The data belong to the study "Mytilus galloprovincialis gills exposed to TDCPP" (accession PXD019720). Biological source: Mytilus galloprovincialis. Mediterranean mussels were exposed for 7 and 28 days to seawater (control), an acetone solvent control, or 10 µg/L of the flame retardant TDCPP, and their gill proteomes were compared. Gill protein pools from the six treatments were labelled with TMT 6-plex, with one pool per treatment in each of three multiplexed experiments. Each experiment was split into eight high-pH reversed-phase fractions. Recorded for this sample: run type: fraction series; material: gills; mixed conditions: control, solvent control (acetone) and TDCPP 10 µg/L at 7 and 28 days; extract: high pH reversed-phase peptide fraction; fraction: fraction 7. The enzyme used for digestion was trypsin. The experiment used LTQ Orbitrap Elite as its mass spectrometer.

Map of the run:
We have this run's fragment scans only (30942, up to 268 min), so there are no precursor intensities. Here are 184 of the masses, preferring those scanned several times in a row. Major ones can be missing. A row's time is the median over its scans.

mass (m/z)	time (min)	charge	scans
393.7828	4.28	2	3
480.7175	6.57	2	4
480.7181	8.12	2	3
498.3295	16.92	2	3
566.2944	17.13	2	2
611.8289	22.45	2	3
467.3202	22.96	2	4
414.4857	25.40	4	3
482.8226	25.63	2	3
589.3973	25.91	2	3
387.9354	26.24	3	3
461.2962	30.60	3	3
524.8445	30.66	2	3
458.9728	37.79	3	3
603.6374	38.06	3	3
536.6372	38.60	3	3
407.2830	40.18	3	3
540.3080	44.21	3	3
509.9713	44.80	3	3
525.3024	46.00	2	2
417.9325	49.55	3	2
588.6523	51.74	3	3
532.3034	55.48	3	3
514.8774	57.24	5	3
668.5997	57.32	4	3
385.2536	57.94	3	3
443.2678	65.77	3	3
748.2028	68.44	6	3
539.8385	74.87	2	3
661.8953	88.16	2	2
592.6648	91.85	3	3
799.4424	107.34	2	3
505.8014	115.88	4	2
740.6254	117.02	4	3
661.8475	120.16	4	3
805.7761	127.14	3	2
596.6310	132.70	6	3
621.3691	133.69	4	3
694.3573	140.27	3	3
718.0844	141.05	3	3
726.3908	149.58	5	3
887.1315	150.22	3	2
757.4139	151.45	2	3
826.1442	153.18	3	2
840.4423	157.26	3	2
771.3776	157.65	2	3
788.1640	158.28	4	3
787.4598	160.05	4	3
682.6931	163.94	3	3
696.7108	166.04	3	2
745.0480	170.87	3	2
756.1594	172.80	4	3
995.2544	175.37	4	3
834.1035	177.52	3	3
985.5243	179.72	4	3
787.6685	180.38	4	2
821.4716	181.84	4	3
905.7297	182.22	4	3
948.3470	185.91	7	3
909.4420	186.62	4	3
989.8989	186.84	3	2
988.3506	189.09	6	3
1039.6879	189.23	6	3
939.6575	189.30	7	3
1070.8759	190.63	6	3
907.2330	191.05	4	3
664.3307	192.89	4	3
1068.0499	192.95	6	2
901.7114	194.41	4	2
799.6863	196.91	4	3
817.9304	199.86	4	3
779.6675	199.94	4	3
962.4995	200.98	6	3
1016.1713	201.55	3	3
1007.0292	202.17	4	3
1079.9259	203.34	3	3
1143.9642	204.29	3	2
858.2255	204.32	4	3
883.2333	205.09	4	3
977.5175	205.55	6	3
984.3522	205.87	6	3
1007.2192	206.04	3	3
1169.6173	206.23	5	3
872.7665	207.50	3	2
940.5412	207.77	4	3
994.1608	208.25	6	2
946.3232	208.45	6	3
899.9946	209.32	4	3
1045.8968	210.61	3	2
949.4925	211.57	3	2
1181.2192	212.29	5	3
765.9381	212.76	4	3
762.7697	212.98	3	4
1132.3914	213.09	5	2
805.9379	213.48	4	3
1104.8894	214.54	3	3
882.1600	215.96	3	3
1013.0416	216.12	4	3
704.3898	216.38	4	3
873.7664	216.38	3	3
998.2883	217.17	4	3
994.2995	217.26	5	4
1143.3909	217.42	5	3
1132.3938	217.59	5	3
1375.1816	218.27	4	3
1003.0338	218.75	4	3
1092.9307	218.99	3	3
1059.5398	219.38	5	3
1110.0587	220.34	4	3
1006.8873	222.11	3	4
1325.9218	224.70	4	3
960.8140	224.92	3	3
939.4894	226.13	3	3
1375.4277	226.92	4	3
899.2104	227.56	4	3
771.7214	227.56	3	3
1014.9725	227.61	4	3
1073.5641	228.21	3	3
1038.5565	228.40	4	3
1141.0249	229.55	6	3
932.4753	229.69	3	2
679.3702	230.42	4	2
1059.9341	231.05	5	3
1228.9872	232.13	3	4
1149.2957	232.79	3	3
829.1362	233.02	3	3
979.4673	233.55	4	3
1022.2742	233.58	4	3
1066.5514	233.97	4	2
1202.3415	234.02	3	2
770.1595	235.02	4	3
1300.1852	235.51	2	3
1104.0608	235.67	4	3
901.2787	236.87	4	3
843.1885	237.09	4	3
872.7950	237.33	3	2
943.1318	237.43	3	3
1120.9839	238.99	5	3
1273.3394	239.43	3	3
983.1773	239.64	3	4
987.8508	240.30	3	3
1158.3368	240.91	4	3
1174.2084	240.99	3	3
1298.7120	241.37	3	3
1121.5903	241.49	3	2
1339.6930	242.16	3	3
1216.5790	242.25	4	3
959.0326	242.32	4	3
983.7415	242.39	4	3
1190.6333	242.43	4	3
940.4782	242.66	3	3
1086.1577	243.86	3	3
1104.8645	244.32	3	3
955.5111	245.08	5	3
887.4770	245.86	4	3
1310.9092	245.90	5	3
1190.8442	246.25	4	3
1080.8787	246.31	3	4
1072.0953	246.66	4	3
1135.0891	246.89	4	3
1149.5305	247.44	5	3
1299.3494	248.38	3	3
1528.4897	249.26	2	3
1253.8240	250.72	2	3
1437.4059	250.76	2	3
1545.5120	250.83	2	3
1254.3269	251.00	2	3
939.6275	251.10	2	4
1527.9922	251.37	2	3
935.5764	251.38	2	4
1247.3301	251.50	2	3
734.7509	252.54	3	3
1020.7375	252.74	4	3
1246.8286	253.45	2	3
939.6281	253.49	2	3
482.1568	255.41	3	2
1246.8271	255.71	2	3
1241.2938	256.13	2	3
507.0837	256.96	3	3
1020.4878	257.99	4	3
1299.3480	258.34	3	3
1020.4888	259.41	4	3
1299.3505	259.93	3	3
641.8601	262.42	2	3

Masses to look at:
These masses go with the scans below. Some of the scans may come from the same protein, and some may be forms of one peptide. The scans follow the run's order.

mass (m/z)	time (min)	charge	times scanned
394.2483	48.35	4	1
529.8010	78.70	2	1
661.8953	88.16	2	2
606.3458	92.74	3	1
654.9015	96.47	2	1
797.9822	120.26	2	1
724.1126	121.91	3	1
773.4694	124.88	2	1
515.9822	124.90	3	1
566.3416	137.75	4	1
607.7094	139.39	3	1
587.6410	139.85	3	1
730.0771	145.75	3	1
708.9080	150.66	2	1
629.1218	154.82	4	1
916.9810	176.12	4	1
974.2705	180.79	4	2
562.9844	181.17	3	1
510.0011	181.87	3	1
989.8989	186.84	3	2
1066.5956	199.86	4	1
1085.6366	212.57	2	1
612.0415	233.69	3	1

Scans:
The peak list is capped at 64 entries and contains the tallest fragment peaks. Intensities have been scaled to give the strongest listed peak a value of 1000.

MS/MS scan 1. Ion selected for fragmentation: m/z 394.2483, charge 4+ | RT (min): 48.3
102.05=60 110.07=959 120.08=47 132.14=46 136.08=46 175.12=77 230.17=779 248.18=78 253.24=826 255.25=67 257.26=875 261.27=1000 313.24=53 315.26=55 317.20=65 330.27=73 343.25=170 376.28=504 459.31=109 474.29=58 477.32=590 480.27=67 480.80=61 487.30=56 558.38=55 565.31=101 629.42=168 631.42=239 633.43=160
Best match: (tmt)-LMK(tmt)EHTK(tmt) (90%)
From: Endoplasmic reticulum transmembrane protein (MGAL_10B048611, A0A8B6F1A7)
Fragment matches: 102.05: immonium E, 110.07: immonium H, 230.17: whole tag, 315.26: a1, 343.25: b1, 376.28: y1, 459.31: y2-H2O, 474.29: b2, 477.32: y2, 480.80: b4++

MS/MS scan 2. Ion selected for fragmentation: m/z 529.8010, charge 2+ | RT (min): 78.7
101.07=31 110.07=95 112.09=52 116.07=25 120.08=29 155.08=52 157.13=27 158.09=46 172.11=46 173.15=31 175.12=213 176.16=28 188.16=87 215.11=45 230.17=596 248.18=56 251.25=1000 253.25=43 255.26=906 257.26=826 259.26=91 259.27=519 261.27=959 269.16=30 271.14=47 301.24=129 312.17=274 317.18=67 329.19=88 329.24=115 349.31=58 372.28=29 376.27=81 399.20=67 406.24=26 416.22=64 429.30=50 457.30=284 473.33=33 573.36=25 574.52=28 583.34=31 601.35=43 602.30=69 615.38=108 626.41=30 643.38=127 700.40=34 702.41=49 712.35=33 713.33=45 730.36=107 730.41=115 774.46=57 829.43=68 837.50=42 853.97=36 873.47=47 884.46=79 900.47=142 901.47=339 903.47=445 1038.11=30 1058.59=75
Best match: (tmt)-VQWSPGR (99%)
From: Cilia- and flagella-associated protein 44 (MGAL_10B009366, A0A8B6HGZ8)
Fragment matches: 101.07: immonium Q, 112.09: immonium R-NH3, 158.09: y1-NH3, 175.12: y1, 215.11: y2-NH3, 230.17: whole tag, 301.24: a1, 312.17: y3-NH3, 329.19: y3, 329.24: b1, 399.20: y4-NH3, 416.22: y4, 429.30: a2, 457.30: b2, 602.30: y5, 615.38: a3, 643.38: b3, 702.41: a4, 712.35: y6-H2O, 713.33: y6-NH3, 730.36: y6, 730.41: b4, 1058.59: precursor

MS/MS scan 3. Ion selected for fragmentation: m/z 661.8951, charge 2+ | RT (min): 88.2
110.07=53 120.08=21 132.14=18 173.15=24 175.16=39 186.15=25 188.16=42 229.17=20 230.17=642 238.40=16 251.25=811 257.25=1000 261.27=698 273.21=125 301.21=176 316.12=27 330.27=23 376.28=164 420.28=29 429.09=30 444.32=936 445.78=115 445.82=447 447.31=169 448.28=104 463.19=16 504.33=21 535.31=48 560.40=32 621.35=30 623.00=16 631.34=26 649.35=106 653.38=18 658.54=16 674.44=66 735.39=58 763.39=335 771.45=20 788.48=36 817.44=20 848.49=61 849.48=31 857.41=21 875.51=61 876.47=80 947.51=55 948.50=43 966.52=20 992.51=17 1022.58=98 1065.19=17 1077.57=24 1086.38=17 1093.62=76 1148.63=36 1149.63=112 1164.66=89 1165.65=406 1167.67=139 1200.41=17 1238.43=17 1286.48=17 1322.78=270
Best match: (tmt)-AFSNNIAK(tmt) (99%)
From: Dynamin N-terminal domain-containing protein (MGAL_10B027305, A0A8B6GP53)
Fragment matches: 120.08: immonium F, 230.17: whole tag, 273.21: a1, 301.21: b1, 316.12: internal-SNN, 376.28: y1, 420.28: a2, 447.31: y2, 448.28: b2, 463.19: internal-FSNN, 535.31: b3, 560.40: y3, 621.35: a4, 631.34: b4-H2O, 649.35: b4, 653.38: precursor-NH3++, 674.44: y4, 735.39: a5, 763.39: b5, 771.45: y5-NH3, 788.48: y5, 848.49: a6, 875.51: y6, 876.47: b6, 947.51: b7, 1022.58: y7, 1322.78: precursor

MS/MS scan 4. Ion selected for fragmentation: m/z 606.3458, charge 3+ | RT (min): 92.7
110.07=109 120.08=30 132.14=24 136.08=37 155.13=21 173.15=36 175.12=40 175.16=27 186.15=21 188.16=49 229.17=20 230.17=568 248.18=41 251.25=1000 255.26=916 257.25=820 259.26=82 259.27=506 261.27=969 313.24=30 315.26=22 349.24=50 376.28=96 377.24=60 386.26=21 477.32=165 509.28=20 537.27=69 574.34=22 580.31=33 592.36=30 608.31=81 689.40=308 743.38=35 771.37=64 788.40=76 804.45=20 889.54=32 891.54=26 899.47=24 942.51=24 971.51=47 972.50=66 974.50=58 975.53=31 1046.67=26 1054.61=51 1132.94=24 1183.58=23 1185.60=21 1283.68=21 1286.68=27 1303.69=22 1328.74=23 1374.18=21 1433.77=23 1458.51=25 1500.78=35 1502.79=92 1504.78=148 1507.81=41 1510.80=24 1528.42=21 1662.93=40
Best match: (tmt)-FC(cam)AYK(tmt)PDTK(tmt) (90%)
From: Fibropellin-1 (MGAL_10B054066, A0A8B6ETV1)
Fragment matches: 120.08: immonium F, 136.08: immonium Y, 230.17: whole tag, 349.24: a1, 376.28: y1, 377.24: b1, 477.32: y2, 509.28: a2, 537.27: b2, 574.34: y3-H2O, 580.31: a3, 608.31: b3, 689.40: y4, 743.38: a4, 771.37: b4, 1046.67: y5

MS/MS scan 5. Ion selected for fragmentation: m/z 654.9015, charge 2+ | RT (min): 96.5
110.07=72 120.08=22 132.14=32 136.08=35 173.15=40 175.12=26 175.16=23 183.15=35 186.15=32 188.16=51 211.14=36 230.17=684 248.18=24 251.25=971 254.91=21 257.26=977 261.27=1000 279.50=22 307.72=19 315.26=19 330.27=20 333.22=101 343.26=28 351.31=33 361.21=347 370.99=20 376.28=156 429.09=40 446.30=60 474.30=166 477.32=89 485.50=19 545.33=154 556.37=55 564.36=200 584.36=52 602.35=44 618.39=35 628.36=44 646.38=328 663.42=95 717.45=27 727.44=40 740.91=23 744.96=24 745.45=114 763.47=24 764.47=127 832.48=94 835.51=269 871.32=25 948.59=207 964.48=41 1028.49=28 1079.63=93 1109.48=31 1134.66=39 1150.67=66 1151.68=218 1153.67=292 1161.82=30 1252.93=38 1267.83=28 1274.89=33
Best match: (tmt)-MIATVSTK(tmt) (99%)
From: UDPglucose 6-dehydrogenase (MGAL_10B028227, A0A8B6HJW6)
Fragment matches: 230.17: whole tag, 333.22: a1, 361.21: b1, 376.28: y1, 446.30: a2, 474.30: b2, 477.32: y2, 545.33: b3, 564.36: y3, 618.39: a4, 628.36: b4-H2O, 646.38: b4, 663.42: y4, 717.45: a5, 727.44: b5-H2O, 745.45: b5, 764.47: y5, 832.48: b6, 835.51: y6, 948.59: y7

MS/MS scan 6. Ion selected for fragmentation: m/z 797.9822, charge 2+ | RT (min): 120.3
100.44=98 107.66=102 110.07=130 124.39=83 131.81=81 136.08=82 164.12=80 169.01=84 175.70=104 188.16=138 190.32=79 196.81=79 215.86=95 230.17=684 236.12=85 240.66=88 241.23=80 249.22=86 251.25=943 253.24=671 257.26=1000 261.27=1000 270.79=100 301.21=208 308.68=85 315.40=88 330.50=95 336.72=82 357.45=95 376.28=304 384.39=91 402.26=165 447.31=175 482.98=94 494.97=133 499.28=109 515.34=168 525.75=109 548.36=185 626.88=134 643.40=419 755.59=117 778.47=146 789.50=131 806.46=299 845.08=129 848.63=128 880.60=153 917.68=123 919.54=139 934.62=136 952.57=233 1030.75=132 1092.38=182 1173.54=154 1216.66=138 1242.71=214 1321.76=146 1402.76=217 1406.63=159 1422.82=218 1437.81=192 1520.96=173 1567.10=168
Best match: (tmt)-ATLQYLQTAK(tmt) (99%)
From: Peroxiredoxin-like 2A (MGAL_10B090485, A0A8B6GIJ2)
Fragment matches: 136.08: immonium Y, 230.17: whole tag, 301.21: b1, 376.28: y1, 402.26: b2, 447.31: y2, 515.34: b3, 548.36: y3, 643.40: b4, 778.47: a5, 789.50: y5, 806.46: b5, 919.54: b6, 952.57: y6

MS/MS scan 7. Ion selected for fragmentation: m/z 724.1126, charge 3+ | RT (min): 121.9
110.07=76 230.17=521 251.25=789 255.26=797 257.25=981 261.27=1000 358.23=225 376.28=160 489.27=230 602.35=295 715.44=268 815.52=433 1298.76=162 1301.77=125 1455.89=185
Best match: (tmt)-QMILPGEK(tmt)PSALAK(tmt) (90%)
From: AP-3 complex subunit beta (MGAL_10B084364, A0A8B6DV25)
Fragment matches: 230.17: whole tag, 358.23: b1, 376.28: y1, 489.27: b2, 602.35: b3, 715.44: b4, 815.52: y6, 1455.89: y10

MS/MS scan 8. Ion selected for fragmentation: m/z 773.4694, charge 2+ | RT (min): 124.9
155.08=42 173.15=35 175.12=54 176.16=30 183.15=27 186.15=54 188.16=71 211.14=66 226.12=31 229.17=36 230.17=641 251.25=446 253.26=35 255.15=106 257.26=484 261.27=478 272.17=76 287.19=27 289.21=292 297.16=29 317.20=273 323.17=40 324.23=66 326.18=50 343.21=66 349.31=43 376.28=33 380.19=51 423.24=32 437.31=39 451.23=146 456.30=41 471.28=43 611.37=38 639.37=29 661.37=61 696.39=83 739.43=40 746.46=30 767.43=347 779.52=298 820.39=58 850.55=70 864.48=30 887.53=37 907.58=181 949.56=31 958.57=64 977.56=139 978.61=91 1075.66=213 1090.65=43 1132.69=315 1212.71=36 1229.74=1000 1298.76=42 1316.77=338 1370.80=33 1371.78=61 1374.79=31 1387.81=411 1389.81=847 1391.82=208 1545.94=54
Best match: (tmt)-SPGPAGAPLILAPR (99%)
From: Protein quaking (MGAL_10B065331, A0A8B6EVJ5)
Fragment matches: 155.08: internal-PG, 175.12: y1, 183.15: internal-PL-CO, 211.14: internal-PL, 226.12: internal-GPA, 230.17: whole tag, 255.15: y2-NH3, 272.17: y2, 289.21: a1, 297.16: internal-PAGA, 317.20: b1, 323.17: internal-PGPA, 324.23: internal-PLI, 326.18: y3-NH3, 343.21: y3, 380.19: internal-PGPAG, 437.31: internal-PLIL, 451.23: internal-PGPAGA, 456.30: y4, 471.28: b3, 611.37: a5, 639.37: b5, 696.39: b6, 739.43: a7, 767.43: b7, 779.52: y7, 850.55: y8, 864.48: b8, 907.58: y9, 977.56: b9, 978.61: y10, 1075.66: y11, 1090.65: b10, 1132.69: y12, 1212.71: y13-NH3, 1229.74: y13, 1545.94: precursor

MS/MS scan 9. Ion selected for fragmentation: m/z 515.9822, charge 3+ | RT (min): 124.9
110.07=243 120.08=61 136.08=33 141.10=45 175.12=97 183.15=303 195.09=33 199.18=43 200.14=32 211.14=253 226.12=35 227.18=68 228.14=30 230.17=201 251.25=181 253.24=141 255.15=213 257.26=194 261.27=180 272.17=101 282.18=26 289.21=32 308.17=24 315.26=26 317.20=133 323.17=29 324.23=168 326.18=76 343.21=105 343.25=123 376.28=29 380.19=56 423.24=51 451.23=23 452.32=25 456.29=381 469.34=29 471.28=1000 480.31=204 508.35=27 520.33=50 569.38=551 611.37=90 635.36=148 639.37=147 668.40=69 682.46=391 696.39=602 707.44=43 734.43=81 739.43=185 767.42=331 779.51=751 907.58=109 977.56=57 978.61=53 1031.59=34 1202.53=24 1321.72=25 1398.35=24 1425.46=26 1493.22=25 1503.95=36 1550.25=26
Same neutral mass as scan 8, at another charge and at about the same time. The peaks in common include scan 8's b9, y1, y2, y3, y4, y7, y9 and y10.
Best match: (tmt)-SPGPAGAPLILAPR (99%)
From: Protein quaking (MGAL_10B065331, A0A8B6EVJ5)
Fragment matches: 175.12: y1, 183.15: internal-PL-CO, 199.18: internal-LI-CO, 211.14: internal-PL, 226.12: internal-GPA, 227.18: internal-LI, 230.17: whole tag, 255.15: y2-NH3, 272.17: y2, 282.18: internal-APL, 289.21: a1, 317.20: b1, 323.17: internal-PGPA, 324.23: internal-PLI, 326.18: y3-NH3, 343.21: y3, 380.19: internal-PGPAG, 451.23: internal-PGPAGA, 456.29: y4, 471.28: b3, 508.35: internal-PLILA, 569.38: y5, 611.37: a5, 639.37: b5, 668.40: a6, 682.46: y6, 696.39: b6, 739.43: a7, 767.42: b7, 779.51: y7, 907.58: y9, 977.56: b9, 978.61: y10

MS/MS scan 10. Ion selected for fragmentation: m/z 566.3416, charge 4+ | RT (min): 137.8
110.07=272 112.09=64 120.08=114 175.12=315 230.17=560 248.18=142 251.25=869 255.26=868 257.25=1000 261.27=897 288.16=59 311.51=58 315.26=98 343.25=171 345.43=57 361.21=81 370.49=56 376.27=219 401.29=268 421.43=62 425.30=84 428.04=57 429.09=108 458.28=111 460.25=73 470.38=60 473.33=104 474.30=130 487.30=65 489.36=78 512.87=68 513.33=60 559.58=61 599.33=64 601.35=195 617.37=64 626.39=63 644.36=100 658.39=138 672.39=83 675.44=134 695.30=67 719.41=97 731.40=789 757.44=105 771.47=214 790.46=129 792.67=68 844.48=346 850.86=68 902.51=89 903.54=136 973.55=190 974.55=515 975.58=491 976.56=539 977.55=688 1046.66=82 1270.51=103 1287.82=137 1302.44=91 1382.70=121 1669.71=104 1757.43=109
Best match: none found

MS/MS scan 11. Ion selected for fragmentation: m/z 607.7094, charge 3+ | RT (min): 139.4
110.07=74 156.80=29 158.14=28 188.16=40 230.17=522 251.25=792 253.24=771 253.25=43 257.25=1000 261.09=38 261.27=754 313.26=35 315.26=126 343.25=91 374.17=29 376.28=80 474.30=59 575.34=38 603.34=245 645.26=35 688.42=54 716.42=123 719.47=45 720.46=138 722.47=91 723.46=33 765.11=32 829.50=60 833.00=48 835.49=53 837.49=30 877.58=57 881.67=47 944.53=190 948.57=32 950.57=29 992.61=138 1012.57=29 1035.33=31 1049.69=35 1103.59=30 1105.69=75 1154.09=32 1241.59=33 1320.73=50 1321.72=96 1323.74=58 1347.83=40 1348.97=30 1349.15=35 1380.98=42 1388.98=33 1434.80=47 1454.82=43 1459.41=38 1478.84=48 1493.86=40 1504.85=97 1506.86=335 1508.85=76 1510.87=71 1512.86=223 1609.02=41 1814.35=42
Best match: (tmt)-IMELIDSGK(tmt)K(tmt) (99%)
From: Omega-crystallin (MGAL_10B023521, A0A8B6GKQ4)
Fragment matches: 230.17: whole tag, 315.26: a1, 343.25: b1, 376.28: y1, 474.30: b2, 575.34: a3, 603.34: b3, 688.42: a4, 716.42: b4, 829.50: b5, 877.58: y4, 944.53: b6, 992.61: y5, 1105.69: y6, 1347.83: y8

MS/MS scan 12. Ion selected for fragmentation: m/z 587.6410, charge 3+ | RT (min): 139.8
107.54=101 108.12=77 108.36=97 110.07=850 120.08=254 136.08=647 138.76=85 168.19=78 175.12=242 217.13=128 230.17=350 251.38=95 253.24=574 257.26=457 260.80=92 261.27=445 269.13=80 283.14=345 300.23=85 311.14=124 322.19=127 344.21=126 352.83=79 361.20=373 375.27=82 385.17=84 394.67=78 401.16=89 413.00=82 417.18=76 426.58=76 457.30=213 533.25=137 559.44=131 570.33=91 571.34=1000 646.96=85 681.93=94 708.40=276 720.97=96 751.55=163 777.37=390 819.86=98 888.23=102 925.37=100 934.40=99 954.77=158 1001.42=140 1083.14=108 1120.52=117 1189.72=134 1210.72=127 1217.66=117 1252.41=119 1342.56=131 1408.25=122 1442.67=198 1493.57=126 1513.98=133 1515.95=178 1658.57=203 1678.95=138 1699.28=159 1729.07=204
Best match: (tmt)-NINHYIPFGDWR (99%)
From: C-type lectin domain-containing protein (MGAL_10B071238, A0A8B6CQM8)
Fragment matches: 110.07: immonium H, 120.08: immonium F, 136.08: immonium Y, 175.12: y1, 230.17: whole tag, 344.21: b1, 361.20: y2, 417.18: internal-PFGD, 457.30: b2, 533.25: y4, 571.34: b3, 708.40: b4, 777.37: y6

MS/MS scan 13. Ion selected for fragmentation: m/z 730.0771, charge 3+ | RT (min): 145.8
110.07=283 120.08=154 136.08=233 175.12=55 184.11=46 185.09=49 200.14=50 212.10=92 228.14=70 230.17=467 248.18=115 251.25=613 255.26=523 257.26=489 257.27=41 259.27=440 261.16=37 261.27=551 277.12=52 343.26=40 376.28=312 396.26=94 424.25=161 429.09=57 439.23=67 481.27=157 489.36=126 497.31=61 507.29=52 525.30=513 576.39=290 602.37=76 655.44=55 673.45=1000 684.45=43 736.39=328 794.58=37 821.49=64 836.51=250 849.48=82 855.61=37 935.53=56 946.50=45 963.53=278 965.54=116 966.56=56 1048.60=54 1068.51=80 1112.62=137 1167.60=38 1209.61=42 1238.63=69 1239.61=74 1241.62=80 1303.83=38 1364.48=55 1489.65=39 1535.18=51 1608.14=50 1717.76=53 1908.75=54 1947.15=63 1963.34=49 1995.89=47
Best match: (tmt)-GHTPNINIFEYPSLK(tmt) (99%)
From: Cilia- and flagella-associated protein 44 (MGAL_10B009366, A0A8B6HGZ8)
Fragment matches: 110.07: immonium H, 120.08: immonium F, 136.08: immonium Y, 184.11: internal-PN-CO, 185.09: internal-PS, 200.14: internal-NI-CO, 212.10: internal-PN, 228.14: internal-NI, 230.17: whole tag, 261.16: internal-IF, 277.12: internal-FE, 376.28: y1, 396.26: a2, 424.25: b2, 439.23: internal-PNIN, 489.36: y2, 497.31: a3, 507.29: b3-H2O, 525.30: b3, 576.39: y3, 655.44: y4-H2O, 673.45: y4, 736.39: b5, 821.49: a6, 836.51: y5, 849.48: b6, 946.50: b7-NH3, 963.53: b7, 965.54: y6, 1112.62: y7

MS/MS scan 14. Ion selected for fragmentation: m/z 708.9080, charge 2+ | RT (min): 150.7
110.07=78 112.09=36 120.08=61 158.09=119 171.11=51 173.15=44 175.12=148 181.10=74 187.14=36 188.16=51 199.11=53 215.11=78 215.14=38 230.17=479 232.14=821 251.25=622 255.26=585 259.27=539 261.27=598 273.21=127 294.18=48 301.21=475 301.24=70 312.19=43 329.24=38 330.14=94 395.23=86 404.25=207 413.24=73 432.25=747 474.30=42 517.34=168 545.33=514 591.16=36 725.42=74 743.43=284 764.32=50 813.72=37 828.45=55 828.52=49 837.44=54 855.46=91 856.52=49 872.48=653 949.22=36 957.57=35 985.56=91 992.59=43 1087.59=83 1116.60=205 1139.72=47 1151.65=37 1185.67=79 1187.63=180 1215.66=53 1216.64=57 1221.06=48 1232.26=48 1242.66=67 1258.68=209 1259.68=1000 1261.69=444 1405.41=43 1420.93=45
Best match: (tmt)-AMIPTLTLDGR (99%)
From: Protein quaking (MGAL_10B065331, A0A8B6EVJ5)
Fragment matches: 112.09: immonium R-NH3, 158.09: y1-NH3, 171.11: internal-PT-CO, 175.12: y1, 181.10: internal-PT-H2O, 187.14: internal-TL-CO, 199.11: internal-PT, 215.11: y2-NH3, 215.14: internal-TL, 230.17: whole tag, 232.14: y2, 273.21: a1, 294.18: internal-IPT-H2O, 301.21: b1, 312.19: internal-IPT, 330.14: y3-NH3, 404.25: a2, 413.24: internal-PTLT, 432.25: b2, 517.34: a3, 545.33: b3, 725.42: b5-H2O, 743.43: b5, 828.52: a6, 855.46: y8-NH3, 856.52: b6, 872.48: y8, 957.57: b7, 985.56: y9, 1116.60: y10, 1185.67: b9

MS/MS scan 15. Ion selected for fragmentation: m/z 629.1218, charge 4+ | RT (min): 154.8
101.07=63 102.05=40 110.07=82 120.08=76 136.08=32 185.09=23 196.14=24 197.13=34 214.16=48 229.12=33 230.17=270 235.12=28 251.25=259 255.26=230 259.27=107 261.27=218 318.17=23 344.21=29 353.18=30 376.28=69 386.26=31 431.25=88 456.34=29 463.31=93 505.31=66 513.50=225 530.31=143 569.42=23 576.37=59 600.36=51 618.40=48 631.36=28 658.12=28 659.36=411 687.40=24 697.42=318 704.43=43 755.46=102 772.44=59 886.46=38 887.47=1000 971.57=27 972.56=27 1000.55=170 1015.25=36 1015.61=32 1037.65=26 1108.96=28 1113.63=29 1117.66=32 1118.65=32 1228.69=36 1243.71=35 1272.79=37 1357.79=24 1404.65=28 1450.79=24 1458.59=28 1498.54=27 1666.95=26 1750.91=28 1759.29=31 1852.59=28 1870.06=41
Best match: (tmt)-NSVELDIIQAFK(tmt)PHSK(tmt) (99%)
From: Cilia- and flagella-associated protein 44 (MGAL_10B009366, A0A8B6HGZ8)
Fragment matches: 101.07: immonium Q, 102.05: immonium E, 110.07: immonium H, 120.08: immonium F, 229.12: internal-VE, 230.17: whole tag, 235.12: internal-PH, 344.21: b1, 376.28: y1, 431.25: b2, 463.31: y2, 505.31: y9+++, 530.31: b3, 576.37: internal-AFK(tmt), 600.36: y3, 631.36: a4, 659.36: b4, 697.42: y4, 704.43: internal-QAFK(tmt), 772.44: b5, 887.47: b6, 972.56: a7, 1000.55: b7, 1037.65: y5-NH3, 1113.63: b8, 1272.79: y7

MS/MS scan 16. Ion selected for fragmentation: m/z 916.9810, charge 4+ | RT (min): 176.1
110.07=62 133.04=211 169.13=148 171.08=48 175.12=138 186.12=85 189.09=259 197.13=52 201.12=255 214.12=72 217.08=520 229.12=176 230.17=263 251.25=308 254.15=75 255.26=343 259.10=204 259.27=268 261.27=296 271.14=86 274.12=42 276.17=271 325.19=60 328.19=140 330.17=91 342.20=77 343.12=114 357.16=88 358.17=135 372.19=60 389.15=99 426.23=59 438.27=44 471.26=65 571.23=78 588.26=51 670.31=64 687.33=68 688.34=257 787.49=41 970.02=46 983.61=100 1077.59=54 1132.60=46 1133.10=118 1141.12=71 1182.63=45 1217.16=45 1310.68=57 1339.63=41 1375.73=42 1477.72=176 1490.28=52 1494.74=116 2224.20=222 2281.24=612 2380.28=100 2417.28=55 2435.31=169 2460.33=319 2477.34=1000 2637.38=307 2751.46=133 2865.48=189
Best match: SELSGNVIDLC(cam)PVGALTSK(tmt)PYAFTARPWETR (99%)
From: NADH-ubiquinone oxidoreductase 75 kDa subunit, mitochondrial (MGAL_10B061494, A0A8B6H6W6)
Fragment matches: 133.04: immonium C(cam), 169.13: internal-PV-CO, 175.12: y1, 186.12: internal-NV-CO, 189.09: a2, 197.13: internal-PV, 201.12: internal-LS, 214.12: internal-NV, 217.08: b2, 229.12: internal-ID, 230.17: whole tag, 254.15: internal-PVG, 259.10: internal-SGN, 271.14: internal-GNV, 274.12: internal-LC(cam), 276.17: y2, 325.19: internal-PVGA, 328.19: internal-VID, 330.17: b3, 342.20: internal-IDL, 357.16: internal-C(cam)PV, 358.17: internal-SGNV, 372.19: internal-LSGN, 389.15: internal-DLC(cam), 438.27: internal-PVGAL, 571.23: b6-NH3, 588.26: b6, 670.31: b7-NH3, 687.33: b7, 688.34: y5, 970.02: y14++, 1132.60: y18-NH3++, 1133.10: y18-NH3++ isotope, 1141.12: y18++, 1310.68: y21-NH3++, 1375.73: b24++, 1477.72: y12-NH3, 1494.74: y12, 2224.20: y17, 2281.24: y18, 2380.28: y19, 2460.33: y20-NH3, 2477.34: y20, 2637.38: y21, 2865.48: y23

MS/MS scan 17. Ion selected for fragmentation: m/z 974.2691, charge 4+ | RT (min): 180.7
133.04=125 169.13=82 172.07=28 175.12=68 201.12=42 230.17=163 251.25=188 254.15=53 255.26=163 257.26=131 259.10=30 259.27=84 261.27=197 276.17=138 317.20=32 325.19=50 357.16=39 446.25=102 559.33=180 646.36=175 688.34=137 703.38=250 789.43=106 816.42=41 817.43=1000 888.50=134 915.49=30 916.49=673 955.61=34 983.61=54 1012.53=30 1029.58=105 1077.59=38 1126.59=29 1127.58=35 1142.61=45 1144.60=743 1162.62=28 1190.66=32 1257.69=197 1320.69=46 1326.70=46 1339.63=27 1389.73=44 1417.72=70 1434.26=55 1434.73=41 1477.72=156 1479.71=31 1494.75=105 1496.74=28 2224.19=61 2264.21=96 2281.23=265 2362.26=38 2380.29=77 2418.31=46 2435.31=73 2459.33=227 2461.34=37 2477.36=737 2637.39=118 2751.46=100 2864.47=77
Relative to scan 16, the neutral mass is about 229.15 Da heavier. Shared peaks include that scan's y2, y5, y12, y17, y18, y19, y20 and y21. Shifted by that mass: that scan's b2 to 446.25, b3 to 559.33, b6 to 817.43, b7 to 916.49.
Best match: (tmt)-SELSGNVIDLC(cam)PVGALTSK(tmt)PYAFTARPWETR (99%)
From: NADH-ubiquinone oxidoreductase 75 kDa subunit, mitochondrial (MGAL_10B061494, A0A8B6H6W6)
Fragment matches: 133.04: immonium C(cam), 172.07: internal-GN, 175.12: y1, 201.12: internal-LS, 230.17: whole tag, 254.15: internal-PVG, 259.10: internal-SGN, 276.17: y2, 317.20: b1, 325.19: internal-PVGA, 357.16: internal-C(cam)PV, 446.25: b2, 559.33: b3, 646.36: b4, 688.34: y5, 703.38: b5, 789.43: a6, 817.43: b6, 888.50: a7, 915.49: y7, 916.49: b7, 1029.58: b8, 1126.59: b9-H2O, 1127.58: b9-NH3, 1144.60: b9, 1190.66: y19++, 1257.69: b10, 1389.73: a11, 1417.72: b11, 1477.72: y12-NH3, 1494.75: y12, 2224.19: y17, 2264.21: y18-NH3, 2281.23: y18, 2380.29: y19, 2459.33: y20-H2O, 2477.36: y20, 2637.39: y21

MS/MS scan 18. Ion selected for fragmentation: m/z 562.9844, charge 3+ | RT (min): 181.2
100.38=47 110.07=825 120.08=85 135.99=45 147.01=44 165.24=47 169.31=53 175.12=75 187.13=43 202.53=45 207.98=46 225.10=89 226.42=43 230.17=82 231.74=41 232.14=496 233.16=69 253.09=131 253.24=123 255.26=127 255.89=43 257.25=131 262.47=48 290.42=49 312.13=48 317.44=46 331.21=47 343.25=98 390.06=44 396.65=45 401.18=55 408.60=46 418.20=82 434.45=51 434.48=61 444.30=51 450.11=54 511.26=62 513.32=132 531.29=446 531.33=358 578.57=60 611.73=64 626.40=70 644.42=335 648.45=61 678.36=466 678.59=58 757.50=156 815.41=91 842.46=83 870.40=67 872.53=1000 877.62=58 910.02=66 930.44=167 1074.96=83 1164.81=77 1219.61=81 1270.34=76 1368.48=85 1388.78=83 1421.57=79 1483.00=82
Best match: (tmt)-LTSILDHFIADGR (99%)
From: alkaline phosphatase (MGAL_10B047509, A0A8B6DXD6)
Fragment matches: 110.07: immonium H, 120.08: immonium F, 175.12: y1, 225.10: internal-DH-CO, 230.17: whole tag, 232.14: y2, 253.09: internal-DH, 343.25: b1, 401.18: y4-NH3, 418.20: y4, 444.30: b2, 513.32: b3-H2O, 531.29: y5, 531.33: b3, 626.40: b4-H2O, 644.42: b4, 678.36: y6, 757.50: b5, 815.41: y7, 872.53: b6, 930.44: y8

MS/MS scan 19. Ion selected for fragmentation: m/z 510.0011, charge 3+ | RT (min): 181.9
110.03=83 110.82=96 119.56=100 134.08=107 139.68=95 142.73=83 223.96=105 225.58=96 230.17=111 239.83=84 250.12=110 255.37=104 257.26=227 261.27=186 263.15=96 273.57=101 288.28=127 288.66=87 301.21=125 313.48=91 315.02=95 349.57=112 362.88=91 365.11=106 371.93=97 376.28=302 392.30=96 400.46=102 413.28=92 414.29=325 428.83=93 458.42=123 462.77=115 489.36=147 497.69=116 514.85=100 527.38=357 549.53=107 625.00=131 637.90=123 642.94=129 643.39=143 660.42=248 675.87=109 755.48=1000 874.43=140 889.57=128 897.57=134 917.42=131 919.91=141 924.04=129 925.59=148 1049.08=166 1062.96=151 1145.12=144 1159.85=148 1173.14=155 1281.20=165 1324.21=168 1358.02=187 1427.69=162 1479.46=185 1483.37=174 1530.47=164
Best match: (tmt)-ALILDLGNLK(tmt) (99%)
From: Vacuolar protein sorting-associated protein 13A/C (MGAL_10B070249, A0A8B6GML2)
Fragment matches: 230.17: whole tag, 301.21: b1, 376.28: y1, 414.29: b2, 489.36: y2, 527.38: b3, 643.39: y4-NH3, 660.42: y4, 755.48: b5, 925.59: b7

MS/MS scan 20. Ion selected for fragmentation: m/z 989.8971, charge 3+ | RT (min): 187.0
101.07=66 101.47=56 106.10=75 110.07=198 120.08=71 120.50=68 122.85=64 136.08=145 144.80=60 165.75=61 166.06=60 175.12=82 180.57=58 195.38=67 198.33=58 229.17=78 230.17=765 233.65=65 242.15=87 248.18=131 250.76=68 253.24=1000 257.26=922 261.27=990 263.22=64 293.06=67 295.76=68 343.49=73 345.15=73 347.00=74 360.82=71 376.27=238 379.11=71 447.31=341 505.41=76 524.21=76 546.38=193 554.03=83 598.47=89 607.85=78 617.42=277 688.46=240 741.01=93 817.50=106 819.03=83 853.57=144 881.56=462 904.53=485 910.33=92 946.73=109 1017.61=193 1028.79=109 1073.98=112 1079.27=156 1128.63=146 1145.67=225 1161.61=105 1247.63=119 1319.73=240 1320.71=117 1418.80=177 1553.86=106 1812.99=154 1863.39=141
Best match: (tmt)-FFK(tmt)PPEDVYLQQLSEAAVAK(tmt) (99%)
From: Vacuolar protein sorting-associated protein 13A/C (MGAL_10B070249, A0A8B6GML2)
Fragment matches: 101.07: immonium Q, 120.08: immonium F, 136.08: immonium Y, 230.17: whole tag, 242.15: internal-AAV, 376.27: y1, 447.31: y2, 546.38: y3, 617.42: y4, 688.46: y5, 817.50: y6, 853.57: a3, 881.56: b3, 904.53: y7, 1017.61: y8, 1145.67: y9, 1319.73: b7, 1418.80: b8

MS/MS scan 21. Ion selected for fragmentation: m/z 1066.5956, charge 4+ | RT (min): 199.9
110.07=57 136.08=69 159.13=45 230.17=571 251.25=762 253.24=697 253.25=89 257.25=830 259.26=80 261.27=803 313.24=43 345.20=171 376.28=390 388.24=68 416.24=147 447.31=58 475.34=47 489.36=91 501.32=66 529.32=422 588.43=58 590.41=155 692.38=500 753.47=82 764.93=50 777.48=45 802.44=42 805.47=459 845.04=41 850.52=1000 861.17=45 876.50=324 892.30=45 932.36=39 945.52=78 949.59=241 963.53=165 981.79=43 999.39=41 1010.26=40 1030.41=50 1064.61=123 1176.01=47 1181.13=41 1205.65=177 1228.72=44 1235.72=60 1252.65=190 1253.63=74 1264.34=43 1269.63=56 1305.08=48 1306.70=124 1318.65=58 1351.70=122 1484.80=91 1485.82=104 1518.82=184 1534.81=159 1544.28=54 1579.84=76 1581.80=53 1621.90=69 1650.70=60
Best match: (tmt)-DALYIASLETLDNGK(tmt)PFK(tmt)DSYGIDVPYTIK(tmt) (99%)
From: Omega-crystallin (MGAL_10B023521, A0A8B6GKQ4)
Fragment matches: 136.08: immonium Y, 230.17: whole tag, 345.20: b1, 376.28: y1, 388.24: a2, 416.24: b2, 489.36: y2, 501.32: a3, 529.32: b3, 590.41: y3, 692.38: b4, 753.47: y4, 805.47: b5, 850.52: y5, 876.50: b6, 945.52: b7-H2O, 949.59: y6, 963.53: b7, 1064.61: y7, 1205.65: b9, 1306.70: b10, 1484.80: y11, 1485.82: y11 isotope, 1534.81: b12

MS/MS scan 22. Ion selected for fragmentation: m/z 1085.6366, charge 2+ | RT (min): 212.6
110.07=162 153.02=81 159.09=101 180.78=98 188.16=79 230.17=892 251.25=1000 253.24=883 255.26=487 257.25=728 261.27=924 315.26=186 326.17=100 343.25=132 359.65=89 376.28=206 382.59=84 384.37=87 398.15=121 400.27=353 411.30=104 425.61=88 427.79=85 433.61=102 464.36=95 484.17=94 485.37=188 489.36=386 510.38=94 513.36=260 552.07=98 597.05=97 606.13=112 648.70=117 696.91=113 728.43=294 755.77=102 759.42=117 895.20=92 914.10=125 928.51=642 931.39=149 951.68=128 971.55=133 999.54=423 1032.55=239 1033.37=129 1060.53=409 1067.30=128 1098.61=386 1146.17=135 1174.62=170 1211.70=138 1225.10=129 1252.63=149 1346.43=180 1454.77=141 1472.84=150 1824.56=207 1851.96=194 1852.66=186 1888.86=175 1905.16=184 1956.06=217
Best match: (tmt)-LGIWGGDAVLQNLDLK(tmt) (99%)
From: Vacuolar protein sorting-associated protein 13A/C (MGAL_10B070249, A0A8B6GML2)
Fragment matches: 159.09: immonium W, 230.17: whole tag, 315.26: a1, 343.25: b1, 376.28: y1, 400.27: b2, 485.37: a3, 489.36: y2, 513.36: b3, 928.51: b7, 971.55: a8, 999.54: b8, 1098.61: b9, 1211.70: b10

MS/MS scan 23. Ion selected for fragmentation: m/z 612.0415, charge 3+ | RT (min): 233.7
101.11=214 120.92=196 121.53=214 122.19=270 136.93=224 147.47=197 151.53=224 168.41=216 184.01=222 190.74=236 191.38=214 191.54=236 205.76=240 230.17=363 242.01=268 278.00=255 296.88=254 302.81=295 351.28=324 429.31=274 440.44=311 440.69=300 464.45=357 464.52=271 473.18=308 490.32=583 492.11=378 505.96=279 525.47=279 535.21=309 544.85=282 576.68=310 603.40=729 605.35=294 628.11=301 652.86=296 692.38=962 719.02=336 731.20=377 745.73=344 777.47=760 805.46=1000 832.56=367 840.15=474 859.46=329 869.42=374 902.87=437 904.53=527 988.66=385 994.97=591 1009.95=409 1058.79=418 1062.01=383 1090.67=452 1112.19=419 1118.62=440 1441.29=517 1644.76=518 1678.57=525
Best match: (tmt)-VFESLVVDLINK(tmt) (99%)
From: Vacuolar protein sorting-associated protein 13A/C (MGAL_10B070249, A0A8B6GML2)
Fragment matches: 230.17: whole tag, 490.32: y2, 603.40: y3, 605.35: b3, 692.38: b4, 777.47: a5, 805.46: b5, 904.53: b6, 1118.62: b8

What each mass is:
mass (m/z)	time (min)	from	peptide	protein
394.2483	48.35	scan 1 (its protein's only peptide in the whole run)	(tmt)-LMK(tmt)EHTK(tmt)	Endoplasmic reticulum transmembrane protein (A0A8B6F1A7) (rests on one peptide)
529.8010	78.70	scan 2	(tmt)-VQWSPGR	Cilia- and flagella-associated protein 44 (A0A8B6HGZ8)
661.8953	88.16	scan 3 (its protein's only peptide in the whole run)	(tmt)-AFSNNIAK(tmt)	Dynamin N-terminal domain-containing protein (A0A8B6GP53) (rests on one peptide)
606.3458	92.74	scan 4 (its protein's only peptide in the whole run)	(tmt)-FC(cam)AYK(tmt)PDTK(tmt)	Fibropellin-1 (A0A8B6ETV1) (rests on one peptide)
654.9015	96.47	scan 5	(tmt)-MIATVSTK(tmt)	UDPglucose 6-dehydrogenase (A0A8B6HJW6)
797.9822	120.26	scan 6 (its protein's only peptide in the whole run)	(tmt)-ATLQYLQTAK(tmt)	Peroxiredoxin-like 2A (A0A8B6GIJ2) (rests on one peptide)
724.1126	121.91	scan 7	(tmt)-QMILPGEK(tmt)PSALAK(tmt)	AP-3 complex subunit beta (A0A8B6DV25)
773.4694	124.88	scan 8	(tmt)-SPGPAGAPLILAPR	Protein quaking (A0A8B6EVJ5)
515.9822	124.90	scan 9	(tmt)-SPGPAGAPLILAPR	Protein quaking (A0A8B6EVJ5)
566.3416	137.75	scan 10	unknown	-
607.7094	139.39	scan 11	(tmt)-IMELIDSGK(tmt)K(tmt)	Omega-crystallin (A0A8B6GKQ4)
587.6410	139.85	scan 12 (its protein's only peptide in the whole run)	(tmt)-NINHYIPFGDWR	C-type lectin domain-containing protein (A0A8B6CQM8) (rests on one peptide)
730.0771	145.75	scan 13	(tmt)-GHTPNINIFEYPSLK(tmt)	Cilia- and flagella-associated protein 44 (A0A8B6HGZ8)
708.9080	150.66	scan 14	(tmt)-AMIPTLTLDGR	Protein quaking (A0A8B6EVJ5)
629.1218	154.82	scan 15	(tmt)-NSVELDIIQAFK(tmt)PHSK(tmt)	Cilia- and flagella-associated protein 44 (A0A8B6HGZ8)
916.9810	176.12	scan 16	SELSGNVIDLC(cam)PVGALTSK(tmt)PYAFTARPWETR	NADH-ubiquinone oxidoreductase 75 kDa subunit, mitochondrial (A0A8B6H6W6)
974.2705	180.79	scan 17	(tmt)-SELSGNVIDLC(cam)PVGALTSK(tmt)PYAFTARPWETR	NADH-ubiquinone oxidoreductase 75 kDa subunit, mitochondrial (A0A8B6H6W6)
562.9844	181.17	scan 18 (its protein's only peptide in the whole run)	(tmt)-LTSILDHFIADGR	alkaline phosphatase (A0A8B6DXD6) (rests on one peptide)
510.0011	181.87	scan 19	(tmt)-ALILDLGNLK(tmt)	Vacuolar protein sorting-associated protein 13A/C (A0A8B6GML2)
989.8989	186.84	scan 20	(tmt)-FFK(tmt)PPEDVYLQQLSEAAVAK(tmt)	Vacuolar protein sorting-associated protein 13A/C (A0A8B6GML2)
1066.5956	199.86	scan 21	(tmt)-DALYIASLETLDNGK(tmt)PFK(tmt)DSYGIDVPYTIK(tmt)	Omega-crystallin (A0A8B6GKQ4)
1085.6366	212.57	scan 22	(tmt)-LGIWGGDAVLQNLDLK(tmt)	Vacuolar protein sorting-associated protein 13A/C (A0A8B6GML2)
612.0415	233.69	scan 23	(tmt)-VFESLVVDLINK(tmt)	Vacuolar protein sorting-associated protein 13A/C (A0A8B6GML2)

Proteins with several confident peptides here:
- Scans 2, 13 and 15: 3 peptides of Cilia- and flagella-associated protein 44 (MGAL_10B009366, A0A8B6HGZ8). These scans cover residues 120-134, 478-493 and 541-547 of its 1758 residues.
- Scans 8, 9 and 14: 2 peptides of Protein quaking (MGAL_10B065331, A0A8B6EVJ5). These scans cover residues 202-212 and 289-302 of its 387 residues.
- Scans 11 and 21: 2 peptides of Omega-crystallin (MGAL_10B023521, A0A8B6GKQ4). These scans cover residues 93-122 and 348-357 of its 540 residues.
- Scans 19, 20, 22 and 23: 4 peptides of Vacuolar protein sorting-associated protein 13A/C (MGAL_10B070249, A0A8B6GML2). These scans cover residues 2-13, 29-44, 601-620 and 667-676 of its 2456 residues.